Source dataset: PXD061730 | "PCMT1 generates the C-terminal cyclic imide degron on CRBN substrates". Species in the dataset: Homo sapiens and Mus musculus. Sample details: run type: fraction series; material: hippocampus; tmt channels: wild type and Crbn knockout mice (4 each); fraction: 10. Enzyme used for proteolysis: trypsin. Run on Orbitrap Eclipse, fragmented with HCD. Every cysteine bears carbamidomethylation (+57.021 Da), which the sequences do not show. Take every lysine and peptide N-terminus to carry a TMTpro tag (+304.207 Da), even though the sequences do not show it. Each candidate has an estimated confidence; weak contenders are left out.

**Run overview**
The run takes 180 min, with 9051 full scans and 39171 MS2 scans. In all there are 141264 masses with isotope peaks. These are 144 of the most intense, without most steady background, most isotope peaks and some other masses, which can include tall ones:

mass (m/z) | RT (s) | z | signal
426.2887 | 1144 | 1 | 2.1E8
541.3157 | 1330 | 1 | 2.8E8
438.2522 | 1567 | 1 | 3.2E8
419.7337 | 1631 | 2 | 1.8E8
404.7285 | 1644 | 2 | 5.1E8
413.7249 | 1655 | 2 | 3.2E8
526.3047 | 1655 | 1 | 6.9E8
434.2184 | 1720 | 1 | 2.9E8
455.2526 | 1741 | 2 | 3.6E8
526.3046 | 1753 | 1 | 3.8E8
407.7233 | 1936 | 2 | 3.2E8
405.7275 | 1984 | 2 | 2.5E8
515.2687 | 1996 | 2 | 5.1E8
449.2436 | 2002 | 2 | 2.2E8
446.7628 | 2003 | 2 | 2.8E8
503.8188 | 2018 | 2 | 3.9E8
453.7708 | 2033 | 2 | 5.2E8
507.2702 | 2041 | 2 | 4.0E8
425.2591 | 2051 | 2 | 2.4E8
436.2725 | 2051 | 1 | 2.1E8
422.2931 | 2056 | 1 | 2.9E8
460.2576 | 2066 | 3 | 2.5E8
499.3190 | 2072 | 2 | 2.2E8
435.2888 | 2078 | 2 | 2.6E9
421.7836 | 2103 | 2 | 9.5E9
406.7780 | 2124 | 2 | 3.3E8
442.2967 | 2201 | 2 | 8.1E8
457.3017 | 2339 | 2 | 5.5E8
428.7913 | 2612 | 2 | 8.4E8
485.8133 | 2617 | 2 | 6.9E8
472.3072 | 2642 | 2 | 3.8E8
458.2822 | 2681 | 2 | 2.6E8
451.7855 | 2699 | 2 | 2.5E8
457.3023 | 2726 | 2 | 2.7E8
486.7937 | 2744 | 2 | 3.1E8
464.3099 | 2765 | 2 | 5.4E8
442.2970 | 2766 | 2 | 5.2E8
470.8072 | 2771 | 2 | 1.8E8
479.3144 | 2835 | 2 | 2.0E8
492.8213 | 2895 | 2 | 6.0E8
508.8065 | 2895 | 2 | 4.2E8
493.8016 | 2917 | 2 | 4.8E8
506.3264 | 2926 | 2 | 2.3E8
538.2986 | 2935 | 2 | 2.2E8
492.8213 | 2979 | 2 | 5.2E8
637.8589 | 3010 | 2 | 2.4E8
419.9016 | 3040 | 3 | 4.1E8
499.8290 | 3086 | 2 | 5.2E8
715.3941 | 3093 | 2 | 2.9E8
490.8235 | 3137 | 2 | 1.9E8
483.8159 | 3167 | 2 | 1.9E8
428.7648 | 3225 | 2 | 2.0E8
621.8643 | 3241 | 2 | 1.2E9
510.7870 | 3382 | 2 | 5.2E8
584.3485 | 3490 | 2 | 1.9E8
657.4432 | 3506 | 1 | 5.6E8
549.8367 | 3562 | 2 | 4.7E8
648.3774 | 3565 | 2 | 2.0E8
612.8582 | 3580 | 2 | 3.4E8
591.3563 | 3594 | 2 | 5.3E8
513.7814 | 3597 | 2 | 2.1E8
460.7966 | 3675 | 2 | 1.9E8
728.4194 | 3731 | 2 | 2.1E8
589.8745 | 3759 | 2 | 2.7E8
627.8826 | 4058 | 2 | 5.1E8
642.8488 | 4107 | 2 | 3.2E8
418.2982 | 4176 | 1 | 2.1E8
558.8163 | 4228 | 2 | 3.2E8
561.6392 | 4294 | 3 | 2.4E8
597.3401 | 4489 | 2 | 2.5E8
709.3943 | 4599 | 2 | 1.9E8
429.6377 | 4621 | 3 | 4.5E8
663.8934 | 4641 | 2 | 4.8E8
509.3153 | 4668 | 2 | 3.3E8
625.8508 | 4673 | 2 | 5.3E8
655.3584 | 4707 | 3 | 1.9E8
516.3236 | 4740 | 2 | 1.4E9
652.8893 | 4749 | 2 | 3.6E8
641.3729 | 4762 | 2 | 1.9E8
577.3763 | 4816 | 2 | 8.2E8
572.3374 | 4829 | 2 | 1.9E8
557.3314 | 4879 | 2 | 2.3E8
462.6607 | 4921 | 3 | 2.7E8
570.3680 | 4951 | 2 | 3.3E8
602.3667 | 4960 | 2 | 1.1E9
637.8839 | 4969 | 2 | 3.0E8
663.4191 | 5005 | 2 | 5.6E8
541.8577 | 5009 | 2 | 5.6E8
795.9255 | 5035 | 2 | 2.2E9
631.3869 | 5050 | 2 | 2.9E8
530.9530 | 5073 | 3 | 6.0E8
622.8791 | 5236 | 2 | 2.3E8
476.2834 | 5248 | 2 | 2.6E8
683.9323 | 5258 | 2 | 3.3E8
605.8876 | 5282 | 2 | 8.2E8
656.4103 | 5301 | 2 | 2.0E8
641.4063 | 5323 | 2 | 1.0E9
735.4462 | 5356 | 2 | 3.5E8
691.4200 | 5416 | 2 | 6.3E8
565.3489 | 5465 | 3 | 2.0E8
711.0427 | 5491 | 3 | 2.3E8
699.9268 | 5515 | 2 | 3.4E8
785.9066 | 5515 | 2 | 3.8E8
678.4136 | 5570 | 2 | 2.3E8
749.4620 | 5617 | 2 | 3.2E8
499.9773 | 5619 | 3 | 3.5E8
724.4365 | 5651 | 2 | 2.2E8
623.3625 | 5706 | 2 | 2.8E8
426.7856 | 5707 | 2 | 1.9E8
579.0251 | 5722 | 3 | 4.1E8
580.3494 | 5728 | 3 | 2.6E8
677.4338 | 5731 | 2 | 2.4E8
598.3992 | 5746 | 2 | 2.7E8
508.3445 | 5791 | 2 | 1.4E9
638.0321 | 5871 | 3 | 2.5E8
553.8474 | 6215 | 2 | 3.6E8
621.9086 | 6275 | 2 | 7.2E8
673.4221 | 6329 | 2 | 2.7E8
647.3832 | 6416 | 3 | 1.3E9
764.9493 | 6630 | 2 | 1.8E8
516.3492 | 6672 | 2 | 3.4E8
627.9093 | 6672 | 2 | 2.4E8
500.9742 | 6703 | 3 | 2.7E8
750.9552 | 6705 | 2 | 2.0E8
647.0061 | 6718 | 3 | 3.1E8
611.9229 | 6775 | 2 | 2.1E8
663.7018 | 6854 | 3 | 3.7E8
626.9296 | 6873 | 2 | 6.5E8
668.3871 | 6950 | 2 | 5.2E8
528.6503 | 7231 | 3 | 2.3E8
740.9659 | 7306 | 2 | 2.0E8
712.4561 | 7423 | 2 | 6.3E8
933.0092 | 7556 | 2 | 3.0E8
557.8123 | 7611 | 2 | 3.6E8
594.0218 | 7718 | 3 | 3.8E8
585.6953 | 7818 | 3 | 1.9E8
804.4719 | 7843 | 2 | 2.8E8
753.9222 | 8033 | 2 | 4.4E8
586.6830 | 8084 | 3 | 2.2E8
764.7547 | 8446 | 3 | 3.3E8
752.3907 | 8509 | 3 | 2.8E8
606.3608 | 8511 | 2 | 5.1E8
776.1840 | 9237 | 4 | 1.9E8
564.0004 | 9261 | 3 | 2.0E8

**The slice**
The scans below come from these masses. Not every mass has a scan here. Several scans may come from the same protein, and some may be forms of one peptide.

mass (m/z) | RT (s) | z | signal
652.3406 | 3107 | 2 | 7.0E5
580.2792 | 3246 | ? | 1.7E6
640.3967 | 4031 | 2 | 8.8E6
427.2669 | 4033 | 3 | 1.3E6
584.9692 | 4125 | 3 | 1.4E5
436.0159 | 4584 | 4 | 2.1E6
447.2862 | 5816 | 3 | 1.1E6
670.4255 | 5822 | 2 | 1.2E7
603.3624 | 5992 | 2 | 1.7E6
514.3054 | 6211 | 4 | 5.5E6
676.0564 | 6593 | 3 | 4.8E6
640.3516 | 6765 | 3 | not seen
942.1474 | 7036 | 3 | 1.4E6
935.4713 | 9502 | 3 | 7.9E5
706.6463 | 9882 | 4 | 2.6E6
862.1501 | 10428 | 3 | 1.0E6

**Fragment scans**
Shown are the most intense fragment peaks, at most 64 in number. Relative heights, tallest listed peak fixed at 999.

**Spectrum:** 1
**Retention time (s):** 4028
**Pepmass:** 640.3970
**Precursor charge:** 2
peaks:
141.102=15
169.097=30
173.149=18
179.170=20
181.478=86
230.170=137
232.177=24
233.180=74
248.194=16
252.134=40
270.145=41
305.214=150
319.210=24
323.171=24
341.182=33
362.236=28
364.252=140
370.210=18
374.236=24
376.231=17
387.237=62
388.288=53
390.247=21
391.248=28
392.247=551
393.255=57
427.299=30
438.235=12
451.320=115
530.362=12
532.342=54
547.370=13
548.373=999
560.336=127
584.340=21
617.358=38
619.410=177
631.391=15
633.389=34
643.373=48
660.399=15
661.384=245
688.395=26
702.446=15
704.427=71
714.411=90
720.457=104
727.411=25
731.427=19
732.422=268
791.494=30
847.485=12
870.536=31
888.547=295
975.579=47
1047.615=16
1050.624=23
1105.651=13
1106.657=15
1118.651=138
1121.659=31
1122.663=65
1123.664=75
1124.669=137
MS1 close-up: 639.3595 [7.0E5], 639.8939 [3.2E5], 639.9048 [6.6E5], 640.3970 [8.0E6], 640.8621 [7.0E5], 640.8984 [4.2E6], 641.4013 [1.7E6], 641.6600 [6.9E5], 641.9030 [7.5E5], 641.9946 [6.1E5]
First choice: SPATAPK
Confidence: very high, 99%
Fragment assignments: 548.373 is y2 | 392.247 is b1 | 888.547 is y6 | 732.422 is b5 | 661.384 is b4 | 619.410 is y3 | 305.214 is intact tag | 364.252 is a1 | 560.336 is b3 | 451.320 is y1 | 720.457 is y4 | 714.411 is b5-H2O | 704.427 is a5 | 532.342 is a3 | 643.373 is b4-H2O | 270.145 is int(PAT) | 252.134 is int(PAT-H2O) | 633.389 is a4 | 341.182 is int(PATA) | 870.536 is y6-H2O | 169.097 is int(PA) | 791.494 is y5 | 631.391 is precursor-H2O++ | 702.446 is y4-H2O | 141.102 is int(PA-CO) | 530.362 is y2-H2O | 438.235 is int(PATAP)

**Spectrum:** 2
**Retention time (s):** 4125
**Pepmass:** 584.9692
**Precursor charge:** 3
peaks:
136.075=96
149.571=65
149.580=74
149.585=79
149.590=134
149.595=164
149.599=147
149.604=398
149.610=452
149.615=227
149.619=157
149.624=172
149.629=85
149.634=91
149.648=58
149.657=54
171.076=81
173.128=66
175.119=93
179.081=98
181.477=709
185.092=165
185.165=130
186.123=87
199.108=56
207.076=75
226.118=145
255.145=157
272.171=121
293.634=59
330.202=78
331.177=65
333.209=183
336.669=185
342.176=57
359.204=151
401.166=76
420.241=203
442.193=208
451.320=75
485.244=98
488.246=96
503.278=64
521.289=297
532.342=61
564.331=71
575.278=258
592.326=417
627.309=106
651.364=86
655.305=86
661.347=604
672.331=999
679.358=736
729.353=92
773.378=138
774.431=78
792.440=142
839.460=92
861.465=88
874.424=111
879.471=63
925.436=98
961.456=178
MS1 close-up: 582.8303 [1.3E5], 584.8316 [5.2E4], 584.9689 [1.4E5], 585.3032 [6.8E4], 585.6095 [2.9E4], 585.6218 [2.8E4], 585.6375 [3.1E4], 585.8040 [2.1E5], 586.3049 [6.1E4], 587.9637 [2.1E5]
First choice: DTASLSTTPSESPR
Confidence: very high, 99%
Fragment assignments: 672.331 is y6 | 679.358 is b4 | 661.347 is b4-H2O | 592.326 is b3 | 521.289 is b2 | 575.278 is y5 | 420.241 is b1 | 336.669 is y6++ | 961.456 is y9 | 185.092 is int(PS) | 255.145 is y2-NH3 | 359.204 is y3 | 792.440 is b5 | 773.378 is y7 | 272.171 is y2 | 874.424 is y8 | 488.246 is y4 | 175.119 is y1 | 861.465 is b6-H2O | 651.364 is a4 | 655.305 is y6-NH3 | 774.431 is b5-H2O | 401.166 is int(PSES) | 564.331 is a3 | 503.278 is b2-H2O | 879.471 is b6 | 342.176 is y3-NH3 | 199.108 is int(TP)

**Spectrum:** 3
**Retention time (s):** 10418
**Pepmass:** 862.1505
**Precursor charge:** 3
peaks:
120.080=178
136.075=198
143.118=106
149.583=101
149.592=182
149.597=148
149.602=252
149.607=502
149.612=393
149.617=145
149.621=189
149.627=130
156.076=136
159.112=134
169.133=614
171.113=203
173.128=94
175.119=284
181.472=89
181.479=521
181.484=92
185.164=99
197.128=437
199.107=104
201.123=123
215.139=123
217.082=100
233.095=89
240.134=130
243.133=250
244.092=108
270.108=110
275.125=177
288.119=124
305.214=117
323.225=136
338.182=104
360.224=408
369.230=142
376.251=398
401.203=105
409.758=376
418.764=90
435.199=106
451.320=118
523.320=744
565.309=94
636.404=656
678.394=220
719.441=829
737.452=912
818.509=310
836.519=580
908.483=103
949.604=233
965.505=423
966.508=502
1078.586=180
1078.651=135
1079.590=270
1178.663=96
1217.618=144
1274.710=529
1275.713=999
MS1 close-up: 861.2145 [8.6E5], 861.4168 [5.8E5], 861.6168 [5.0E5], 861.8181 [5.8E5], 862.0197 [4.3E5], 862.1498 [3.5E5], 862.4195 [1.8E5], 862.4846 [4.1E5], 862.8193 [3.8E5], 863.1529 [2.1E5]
First choice: AFITVLEMTPVLGTEIINYR
Confidence: very high, 99%
Fragment assignments: 737.452 is b4 | 719.441 is b4-H2O | 523.320 is b2 | 636.404 is b3 | 169.133 is int(PV-CO) | 836.519 is b5 | 1274.710 is y11 | 966.508 is y17-NH3++ | 197.128 is int(PV) | 965.505 is y8 | 376.251 is b1 | 818.509 is b5-H2O | 175.119 is y1 | 243.133 is int(LE) | 949.604 is b6 | 678.394 is y5 | 171.113 is int(LG) | 136.075 is Y immonium | 1078.586 is y9 | 120.080 is F immonium | 1078.651 is b7 | 288.119 is int(GTE) | 201.123 is int(TV) | 215.139 is int(IT) | 305.214 is intact tag | 270.108 is int(GTE-H2O) | 143.118 is int(LG-CO) | 435.199 is y3-NH3 | 401.203 is int(LGTE) | 199.107 is int(TP) | 338.182 is y2 | 908.483 is y7 | 565.309 is y4 | 173.128 is int(TV-CO) | 233.095 is int(MT)

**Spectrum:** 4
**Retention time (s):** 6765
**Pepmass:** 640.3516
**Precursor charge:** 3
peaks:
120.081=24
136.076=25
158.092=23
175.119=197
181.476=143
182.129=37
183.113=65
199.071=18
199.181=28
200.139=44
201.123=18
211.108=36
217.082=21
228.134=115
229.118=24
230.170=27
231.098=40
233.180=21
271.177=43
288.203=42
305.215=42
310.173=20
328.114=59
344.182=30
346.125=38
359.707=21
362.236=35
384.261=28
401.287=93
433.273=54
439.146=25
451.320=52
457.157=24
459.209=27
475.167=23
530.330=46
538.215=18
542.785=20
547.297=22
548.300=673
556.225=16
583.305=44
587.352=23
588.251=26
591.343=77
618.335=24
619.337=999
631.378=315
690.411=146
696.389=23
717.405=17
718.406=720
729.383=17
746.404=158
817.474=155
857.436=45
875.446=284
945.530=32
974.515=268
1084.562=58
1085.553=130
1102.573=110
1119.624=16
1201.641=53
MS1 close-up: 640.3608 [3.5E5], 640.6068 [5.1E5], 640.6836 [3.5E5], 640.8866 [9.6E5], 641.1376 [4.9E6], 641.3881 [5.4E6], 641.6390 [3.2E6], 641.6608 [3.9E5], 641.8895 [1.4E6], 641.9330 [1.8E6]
First choice: GADAVVQVEDTELIR
Confidence: very high, 99%
Fragment assignments: 619.337 is b4 | 718.406 is b5 | 548.300 is b3 | 631.378 is y5 | 875.446 is y7 | 974.515 is y8 | 175.119 is y1 | 746.404 is y6 | 817.474 is b6 | 690.411 is a5 | 1085.553 is y9-NH3 | 228.134 is int(VQ) | 1102.573 is y9 | 401.287 is y3 | 591.343 is a4 | 328.114 is int(EDT-H2O) | 1084.562 is y9-H2O | 433.273 is b2 | 1201.641 is y10 | 530.330 is y4 | 857.436 is y7-H2O | 200.139 is int(VQ-CO) | 271.177 is y2-NH3 | 288.203 is y2 | 305.215 is intact tag | 231.098 is int(TE) | 346.125 is int(EDT) | 211.108 is int(VE-H2O) | 362.236 is b1 | 945.530 is b7 | 344.182 is int(TEL) | 384.261 is y3-NH3 | 459.209 is int(DTEL) | 229.118 is int(VE) | 475.167 is int(EDTE) | 158.092 is y1-NH3 | 217.082 is int(DT) | 542.785 is y9-H2O++ | 201.123 is int(VE-CO) | 199.071 is int(DT-H2O) | 729.383 is y6-NH3

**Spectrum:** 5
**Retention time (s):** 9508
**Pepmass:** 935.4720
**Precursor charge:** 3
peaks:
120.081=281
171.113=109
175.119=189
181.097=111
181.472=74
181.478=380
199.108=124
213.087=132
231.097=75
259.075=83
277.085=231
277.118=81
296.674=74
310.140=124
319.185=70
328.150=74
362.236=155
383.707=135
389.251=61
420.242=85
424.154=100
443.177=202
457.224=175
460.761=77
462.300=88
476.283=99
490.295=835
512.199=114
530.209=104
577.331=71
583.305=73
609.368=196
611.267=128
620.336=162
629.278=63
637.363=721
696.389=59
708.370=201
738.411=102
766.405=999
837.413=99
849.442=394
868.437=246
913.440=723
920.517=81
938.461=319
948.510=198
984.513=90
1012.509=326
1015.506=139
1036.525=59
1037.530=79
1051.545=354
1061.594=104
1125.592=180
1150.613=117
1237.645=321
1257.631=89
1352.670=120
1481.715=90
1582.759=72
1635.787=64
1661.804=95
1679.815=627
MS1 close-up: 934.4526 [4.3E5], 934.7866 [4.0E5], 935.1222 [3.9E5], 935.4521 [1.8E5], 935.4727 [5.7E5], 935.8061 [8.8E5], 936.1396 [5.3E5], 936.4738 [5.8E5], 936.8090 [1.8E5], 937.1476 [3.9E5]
First choice: GQFEM[+15.9949]VIPTEDSVITEMTSTLR
Confidence: very high, 99%
Fragment assignments: 766.405 is b4 | 490.295 is b2 | 913.440 is b5 | 637.363 is b3 | 1679.815 is y15 | 849.442 is b5-CH4SO | 1051.545 is y9 | 1012.509 is b6 | 1237.645 is y11 | 938.461 is y8 | 120.081 is F immonium | 277.085 is int(EM[+15.9949]) | 443.177 is int(PTED) | 708.370 is y6 | 948.510 is b6-CH4SO | 609.368 is a3 | 175.119 is y1 | 1125.592 is b7 | 620.336 is b3-NH3 | 362.236 is b1 | 213.087 is int(TE-H2O) | 199.108 is int(PT) | 310.140 is int(PTE-H2O) | 1352.670 is y12 | 1150.613 is y10 | 181.097 is int(PT-H2O) | 171.113 is int(PT-CO) | 1061.594 is b7-CH4SO | 530.209 is int(PTEDS) | 738.411 is a4 | 424.154 is int(FEM[+15.9949]) | 837.413 is y7 | 476.283 is y4 | 1661.804 is y15-H2O | 1481.715 is y13 | 984.513 is a6 | 462.300 is a2 | 259.075 is int(EM[+15.9949]-H2O) | 277.118 is int(FE) | 231.097 is int(TE) | 328.150 is int(PTE) | 1582.759 is y14 | 577.331 is y5 | 629.278 is int(PTEDSV) | 389.251 is y3

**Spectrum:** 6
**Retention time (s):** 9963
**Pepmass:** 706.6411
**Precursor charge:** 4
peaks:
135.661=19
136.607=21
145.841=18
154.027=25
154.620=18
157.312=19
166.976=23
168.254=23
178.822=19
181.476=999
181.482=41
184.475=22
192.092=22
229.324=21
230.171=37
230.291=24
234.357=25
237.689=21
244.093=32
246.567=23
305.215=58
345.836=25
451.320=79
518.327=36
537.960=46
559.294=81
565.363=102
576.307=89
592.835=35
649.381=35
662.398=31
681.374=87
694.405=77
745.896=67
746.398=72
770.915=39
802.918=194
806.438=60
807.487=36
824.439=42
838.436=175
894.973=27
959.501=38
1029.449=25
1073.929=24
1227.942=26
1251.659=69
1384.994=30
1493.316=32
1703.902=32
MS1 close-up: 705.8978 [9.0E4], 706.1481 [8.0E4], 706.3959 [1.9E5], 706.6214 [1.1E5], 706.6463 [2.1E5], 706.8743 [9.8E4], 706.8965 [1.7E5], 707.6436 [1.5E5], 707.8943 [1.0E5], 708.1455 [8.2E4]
First choice: REVVEM[+15.9949]SPLENAIEVLENK
Confidence: very high, 99%
Fragment assignments: 802.918 is b11++ | 838.436 is b12++ | 565.363 is y2 | 576.307 is b7++ | 681.374 is b9++ | 451.320 is y1 | 694.405 is y3 | 746.398 is b10++ 13C | 745.896 is b10++ | 305.215 is intact tag | 959.501 is b14++ | 807.487 is y4 | 894.973 is b13++

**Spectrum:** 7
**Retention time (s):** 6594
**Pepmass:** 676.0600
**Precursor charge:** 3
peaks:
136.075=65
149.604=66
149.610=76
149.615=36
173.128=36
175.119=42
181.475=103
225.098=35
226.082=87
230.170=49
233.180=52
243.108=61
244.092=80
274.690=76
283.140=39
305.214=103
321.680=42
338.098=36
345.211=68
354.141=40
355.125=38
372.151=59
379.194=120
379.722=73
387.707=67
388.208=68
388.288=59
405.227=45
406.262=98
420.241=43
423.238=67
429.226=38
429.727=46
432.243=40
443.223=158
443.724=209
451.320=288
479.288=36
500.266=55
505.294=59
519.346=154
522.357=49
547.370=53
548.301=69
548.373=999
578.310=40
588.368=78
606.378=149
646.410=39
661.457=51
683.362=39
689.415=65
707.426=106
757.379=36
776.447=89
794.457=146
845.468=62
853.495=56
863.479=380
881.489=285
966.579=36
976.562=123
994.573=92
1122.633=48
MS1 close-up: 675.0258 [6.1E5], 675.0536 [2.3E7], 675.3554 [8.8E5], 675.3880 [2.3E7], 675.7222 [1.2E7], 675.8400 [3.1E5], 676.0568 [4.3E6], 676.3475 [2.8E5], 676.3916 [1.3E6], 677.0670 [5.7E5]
First choice: TLSTSSIQNEIPK
Confidence: very high, 99%
Fragment assignments: 548.373 is y2 | 863.479 is b6-H2O | 451.320 is y1 | 881.489 is b6 | 443.223 is int(SIQN) | 519.346 is b2 | 606.378 is b3 | 794.457 is b5 | 976.562 is b7-H2O | 707.426 is b4 | 305.214 is intact tag | 406.262 is b1 | 994.573 is b7 | 776.447 is b5-H2O | 226.082 is int(NE-H2O) | 244.092 is int(NE) | 588.368 is b3-H2O | 274.690 is y2++ | 689.415 is b4-H2O | 243.108 is int(QN) | 372.151 is int(QNE) | 853.495 is a6 | 661.457 is y3 | 1122.633 is b8 | 354.141 is int(QNE-H2O) | 966.579 is a7

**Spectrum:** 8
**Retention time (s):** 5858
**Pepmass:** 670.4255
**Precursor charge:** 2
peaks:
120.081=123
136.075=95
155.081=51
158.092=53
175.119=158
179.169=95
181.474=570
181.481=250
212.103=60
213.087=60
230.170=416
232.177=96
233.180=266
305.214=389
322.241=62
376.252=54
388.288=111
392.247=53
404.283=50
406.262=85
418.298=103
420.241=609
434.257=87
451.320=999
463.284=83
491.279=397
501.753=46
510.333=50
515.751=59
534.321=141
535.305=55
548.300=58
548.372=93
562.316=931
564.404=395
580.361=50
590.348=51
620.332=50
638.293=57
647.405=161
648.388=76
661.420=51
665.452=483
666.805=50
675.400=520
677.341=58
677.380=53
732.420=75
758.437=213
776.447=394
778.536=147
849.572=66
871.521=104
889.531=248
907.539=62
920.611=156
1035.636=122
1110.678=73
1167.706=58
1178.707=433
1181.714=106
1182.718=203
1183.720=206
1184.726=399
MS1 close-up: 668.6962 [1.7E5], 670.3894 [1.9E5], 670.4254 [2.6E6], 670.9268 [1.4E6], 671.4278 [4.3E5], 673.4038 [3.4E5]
First choice: DAAITLK
Confidence: very high, 99%
Fragment assignments: 451.320 is y1 | 562.316 is b3 | 420.241 is b1 | 675.400 is b4 | 665.452 is y3 | 491.279 is b2 | 564.404 is y2 | 776.447 is b5 | 305.214 is intact tag | 889.531 is b6 | 758.437 is b5-H2O | 647.405 is a4 | 920.611 is y6 | 778.536 is y4 | 534.321 is a3 | 871.521 is b6-H2O | 463.284 is a2 | 849.572 is y5 | 392.247 is a1 | 661.420 is precursor-H2O++

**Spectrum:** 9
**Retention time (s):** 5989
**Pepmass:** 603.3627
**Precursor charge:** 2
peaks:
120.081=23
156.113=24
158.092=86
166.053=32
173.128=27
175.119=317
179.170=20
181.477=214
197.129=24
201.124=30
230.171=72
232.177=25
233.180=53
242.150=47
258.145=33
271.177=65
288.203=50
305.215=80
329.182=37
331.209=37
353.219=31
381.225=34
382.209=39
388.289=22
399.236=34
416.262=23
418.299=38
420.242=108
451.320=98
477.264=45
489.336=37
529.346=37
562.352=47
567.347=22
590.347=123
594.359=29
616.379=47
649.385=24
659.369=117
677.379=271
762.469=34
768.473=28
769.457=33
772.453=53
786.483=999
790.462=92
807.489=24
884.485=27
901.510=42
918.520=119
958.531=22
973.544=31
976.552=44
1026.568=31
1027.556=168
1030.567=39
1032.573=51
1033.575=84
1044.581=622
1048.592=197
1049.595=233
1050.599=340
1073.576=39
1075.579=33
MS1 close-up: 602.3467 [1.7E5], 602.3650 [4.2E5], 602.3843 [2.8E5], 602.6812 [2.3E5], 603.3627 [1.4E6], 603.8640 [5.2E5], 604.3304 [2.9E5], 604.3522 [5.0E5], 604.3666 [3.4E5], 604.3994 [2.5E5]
First choice: DGLSLQLR
Confidence: very high, 99%
Fragment assignments: 786.483 is y7 | 175.119 is y1 | 677.379 is b4 | 590.347 is b3 | 918.520 is b6 | 659.369 is b4-H2O | 420.242 is b1 | 790.462 is b5 | 158.092 is y1-NH3 | 305.215 is intact tag | 271.177 is y2-NH3 | 772.453 is b5-H2O | 288.203 is y2 | 616.379 is y5 | 242.150 is int(LQ) | 562.352 is a3 | 477.264 is b2 | 529.346 is y4 | 329.182 is int(SLQ) | 762.469 is a5 | 399.236 is y3-NH3 | 258.145 is int(GLS) | 769.457 is y7-NH3 | 201.124 is int(LS) | 594.359 is precursor-H2O++ | 768.473 is y7-H2O | 173.128 is int(LS-CO) | 649.385 is a4 | 416.262 is y3

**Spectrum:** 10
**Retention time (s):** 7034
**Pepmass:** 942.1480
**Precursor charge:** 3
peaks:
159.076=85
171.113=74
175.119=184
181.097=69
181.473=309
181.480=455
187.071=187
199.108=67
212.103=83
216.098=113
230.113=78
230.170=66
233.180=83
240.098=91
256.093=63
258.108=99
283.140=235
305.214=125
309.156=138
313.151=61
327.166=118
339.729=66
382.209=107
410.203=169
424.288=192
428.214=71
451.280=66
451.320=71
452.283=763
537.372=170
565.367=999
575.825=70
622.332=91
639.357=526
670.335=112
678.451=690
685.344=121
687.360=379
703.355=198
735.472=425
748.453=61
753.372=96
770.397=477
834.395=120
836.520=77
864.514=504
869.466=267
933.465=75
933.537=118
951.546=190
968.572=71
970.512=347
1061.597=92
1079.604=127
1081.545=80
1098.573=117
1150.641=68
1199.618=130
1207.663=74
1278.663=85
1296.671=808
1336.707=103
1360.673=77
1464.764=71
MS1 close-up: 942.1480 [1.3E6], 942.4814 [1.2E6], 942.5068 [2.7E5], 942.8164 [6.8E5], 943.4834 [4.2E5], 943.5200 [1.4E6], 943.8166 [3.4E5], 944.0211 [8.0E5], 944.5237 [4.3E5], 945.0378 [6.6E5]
First choice: FIIGESQAGEQPTQTVM[+15.9949]PGQVMR
Confidence: moderate, 80%
Next best: FIIGESQAGEQPTQTVMPGQVM[+15.9949]R (very low, 20%)
Fragment assignments, taking the likeliest candidate: 565.367 is b2 | 1296.671 is y12-CH4SO | 452.283 is b1 | 678.451 is b3 | 864.514 is b5 | 770.397 is y7-CH4SO | 735.472 is b4 | 687.360 is y6 | 970.512 is y9-CH4SO | 869.466 is y8-CH4SO | 283.140 is int(PGQ) | 424.288 is a1 | 951.546 is b6 | 187.071 is int(GE) | 175.119 is y1 | 537.372 is a2 | 309.156 is int(QPT-H2O) | 1199.618 is y11-CH4SO | 1079.604 is b7 | 305.214 is intact tag | 834.395 is y7 | 327.166 is int(QPT) | 933.537 is b6-H2O | 1098.573 is y10-CH4SO | 216.098 is int(SQ) | 670.335 is y6-NH3 | 382.209 is int(PGQV) | 1336.707 is b10 | 258.108 is int(EQ) | 1061.597 is b7-H2O | 240.098 is int(EQ-H2O) | 159.076 is int(GE-CO) | 212.103 is int(TQ-H2O) | 230.113 is int(TQ) | 836.520 is a5 | 1360.673 is y12 | 933.465 is y8 | 171.113 is int(IG) | 1207.663 is b9 | 428.214 is int(PTQT) | 1464.764 is b11 | 181.097 is int(PT-H2O) | 1150.641 is b8 | 199.108 is int(PT)

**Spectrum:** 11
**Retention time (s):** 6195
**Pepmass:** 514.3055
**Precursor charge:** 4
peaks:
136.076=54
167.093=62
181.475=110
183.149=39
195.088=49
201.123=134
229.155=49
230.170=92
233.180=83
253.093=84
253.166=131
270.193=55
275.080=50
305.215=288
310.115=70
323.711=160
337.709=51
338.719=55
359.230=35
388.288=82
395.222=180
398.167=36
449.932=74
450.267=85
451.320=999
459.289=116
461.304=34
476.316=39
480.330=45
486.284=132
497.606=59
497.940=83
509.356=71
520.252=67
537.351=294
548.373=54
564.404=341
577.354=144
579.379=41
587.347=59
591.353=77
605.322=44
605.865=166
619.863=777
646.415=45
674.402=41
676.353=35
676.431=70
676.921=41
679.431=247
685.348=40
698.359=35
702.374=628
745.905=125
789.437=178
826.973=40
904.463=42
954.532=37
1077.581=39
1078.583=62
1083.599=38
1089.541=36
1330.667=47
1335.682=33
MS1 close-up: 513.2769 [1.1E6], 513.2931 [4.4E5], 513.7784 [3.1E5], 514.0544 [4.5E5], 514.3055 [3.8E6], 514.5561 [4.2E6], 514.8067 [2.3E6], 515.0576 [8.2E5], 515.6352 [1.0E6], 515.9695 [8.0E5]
First choice: PGQDIRPIGHDIK
Confidence: very high, 99%
Fragment assignments: 451.320 is y1 | 619.863 is b9++ | 702.374 is b4 | 564.404 is y2 | 305.215 is intact tag | 679.431 is y3 | 486.284 is b6++ | 745.905 is b11++ | 459.289 is b2 | 253.093 is int(HD) | 497.940 is b11+++ 13C | 591.353 is b8++ | 310.115 is int(GHD) | 520.252 is int(PIGHD) | 167.093 is int(GH-CO) | 497.606 is b11+++ | 587.347 is b3 | 270.193 is int(IR) | 195.088 is int(GH) | 480.330 is int(IRPI) | 676.921 is y9++ | 685.348 is b4-NH3 | 826.973 is y12++ | 954.532 is b6-NH3

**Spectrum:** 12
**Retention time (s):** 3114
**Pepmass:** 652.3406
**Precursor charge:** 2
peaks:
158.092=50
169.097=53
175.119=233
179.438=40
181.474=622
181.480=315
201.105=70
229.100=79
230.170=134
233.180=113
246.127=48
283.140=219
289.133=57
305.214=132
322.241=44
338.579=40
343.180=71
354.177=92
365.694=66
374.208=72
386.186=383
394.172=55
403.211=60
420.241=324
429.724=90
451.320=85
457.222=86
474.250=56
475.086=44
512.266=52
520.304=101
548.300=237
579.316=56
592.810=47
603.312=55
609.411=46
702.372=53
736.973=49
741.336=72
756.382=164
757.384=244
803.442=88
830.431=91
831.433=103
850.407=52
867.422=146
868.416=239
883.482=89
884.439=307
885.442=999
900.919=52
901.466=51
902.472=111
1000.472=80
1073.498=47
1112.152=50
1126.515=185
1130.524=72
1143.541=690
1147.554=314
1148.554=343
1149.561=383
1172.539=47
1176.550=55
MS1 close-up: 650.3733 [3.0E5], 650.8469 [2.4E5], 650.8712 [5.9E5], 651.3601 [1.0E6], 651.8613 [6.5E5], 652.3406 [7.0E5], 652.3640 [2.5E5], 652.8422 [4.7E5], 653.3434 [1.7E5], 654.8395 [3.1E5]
First choice: DQPGQAPMR
Confidence: very high, 99%
Fragment assignments: 386.186 is y3-NH3 | 420.241 is b1 | 884.439 is y8 | 548.300 is b2 | 175.119 is y1 | 283.140 is int(QPG) | 756.382 is y7 | 867.422 is y8-NH3 | 305.214 is intact tag | 520.304 is a2 | 354.177 is int(PGQA) | 830.431 is b5 | 457.222 is y4-NH3 | 403.211 is y3 | 289.133 is y2-NH3 | 474.250 is y4 | 702.372 is b4 | 901.466 is b6 | 158.092 is y1-NH3

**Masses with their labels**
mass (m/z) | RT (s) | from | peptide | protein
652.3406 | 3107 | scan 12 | DQPGQAPMR | Ralgapa1
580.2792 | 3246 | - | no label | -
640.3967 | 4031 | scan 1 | SPATAPK | Arhgap1
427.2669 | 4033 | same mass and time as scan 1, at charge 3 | SPATAPK | Arhgap1
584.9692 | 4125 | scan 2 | DTASLSTTPSESPR | Gphn
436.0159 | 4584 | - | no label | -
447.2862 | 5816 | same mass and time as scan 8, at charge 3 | DAAITLK | Arhgap1
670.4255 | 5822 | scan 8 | DAAITLK | Arhgap1
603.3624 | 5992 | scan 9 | DGLSLQLR | Ralgapa1
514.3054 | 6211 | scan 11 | PGQDIRPIGHDIK | Gphn
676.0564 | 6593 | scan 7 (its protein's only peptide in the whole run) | TLSTSSIQNEIPK | Fam76a (rests on one peptide)
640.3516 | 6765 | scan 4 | GADAVVQVEDTELIR | Gphn
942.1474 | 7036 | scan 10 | FIIGESQAGEQPTQTVM[+15.9949]PGQVMR (site uncertain) | Gphn
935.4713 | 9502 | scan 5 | GQFEM[+15.9949]VIPTEDSVITEMTSTLR | Dock4
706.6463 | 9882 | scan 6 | REVVEM[+15.9949]SPLENAIEVLENK | Dock4
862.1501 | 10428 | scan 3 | AFITVLEMTPVLGTEIINYR | Gphn

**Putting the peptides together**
- Scans 1 and 8: 2 peptides of Rho GTPase-activating protein 1 (Arhgap1, Q5FWK3). These scans cover residues 223-229 and 405-411 of its 439 residues.
- Scans 2, 3, 4, 10 and 11: 5 peptides of Gephyrin (Gphn, Q8BUV3). These scans cover residues 259-272, 362-381, 421-443, 453-467 and 486-498 of its 769 residues.
- Scans 5 and 6: 2 peptides of Dedicator of cytokinesis protein 4 (Dock4, P59764). These scans cover residues 73-94 and 1470-1488 of its 1978 residues.
- Scans 9 and 12: 2 peptides of Ral GTPase-activating protein subunit alpha-1 (Ralgapa1, Q6GYP7). These scans cover residues 722-730 and 1654-1661 of its 2035 residues.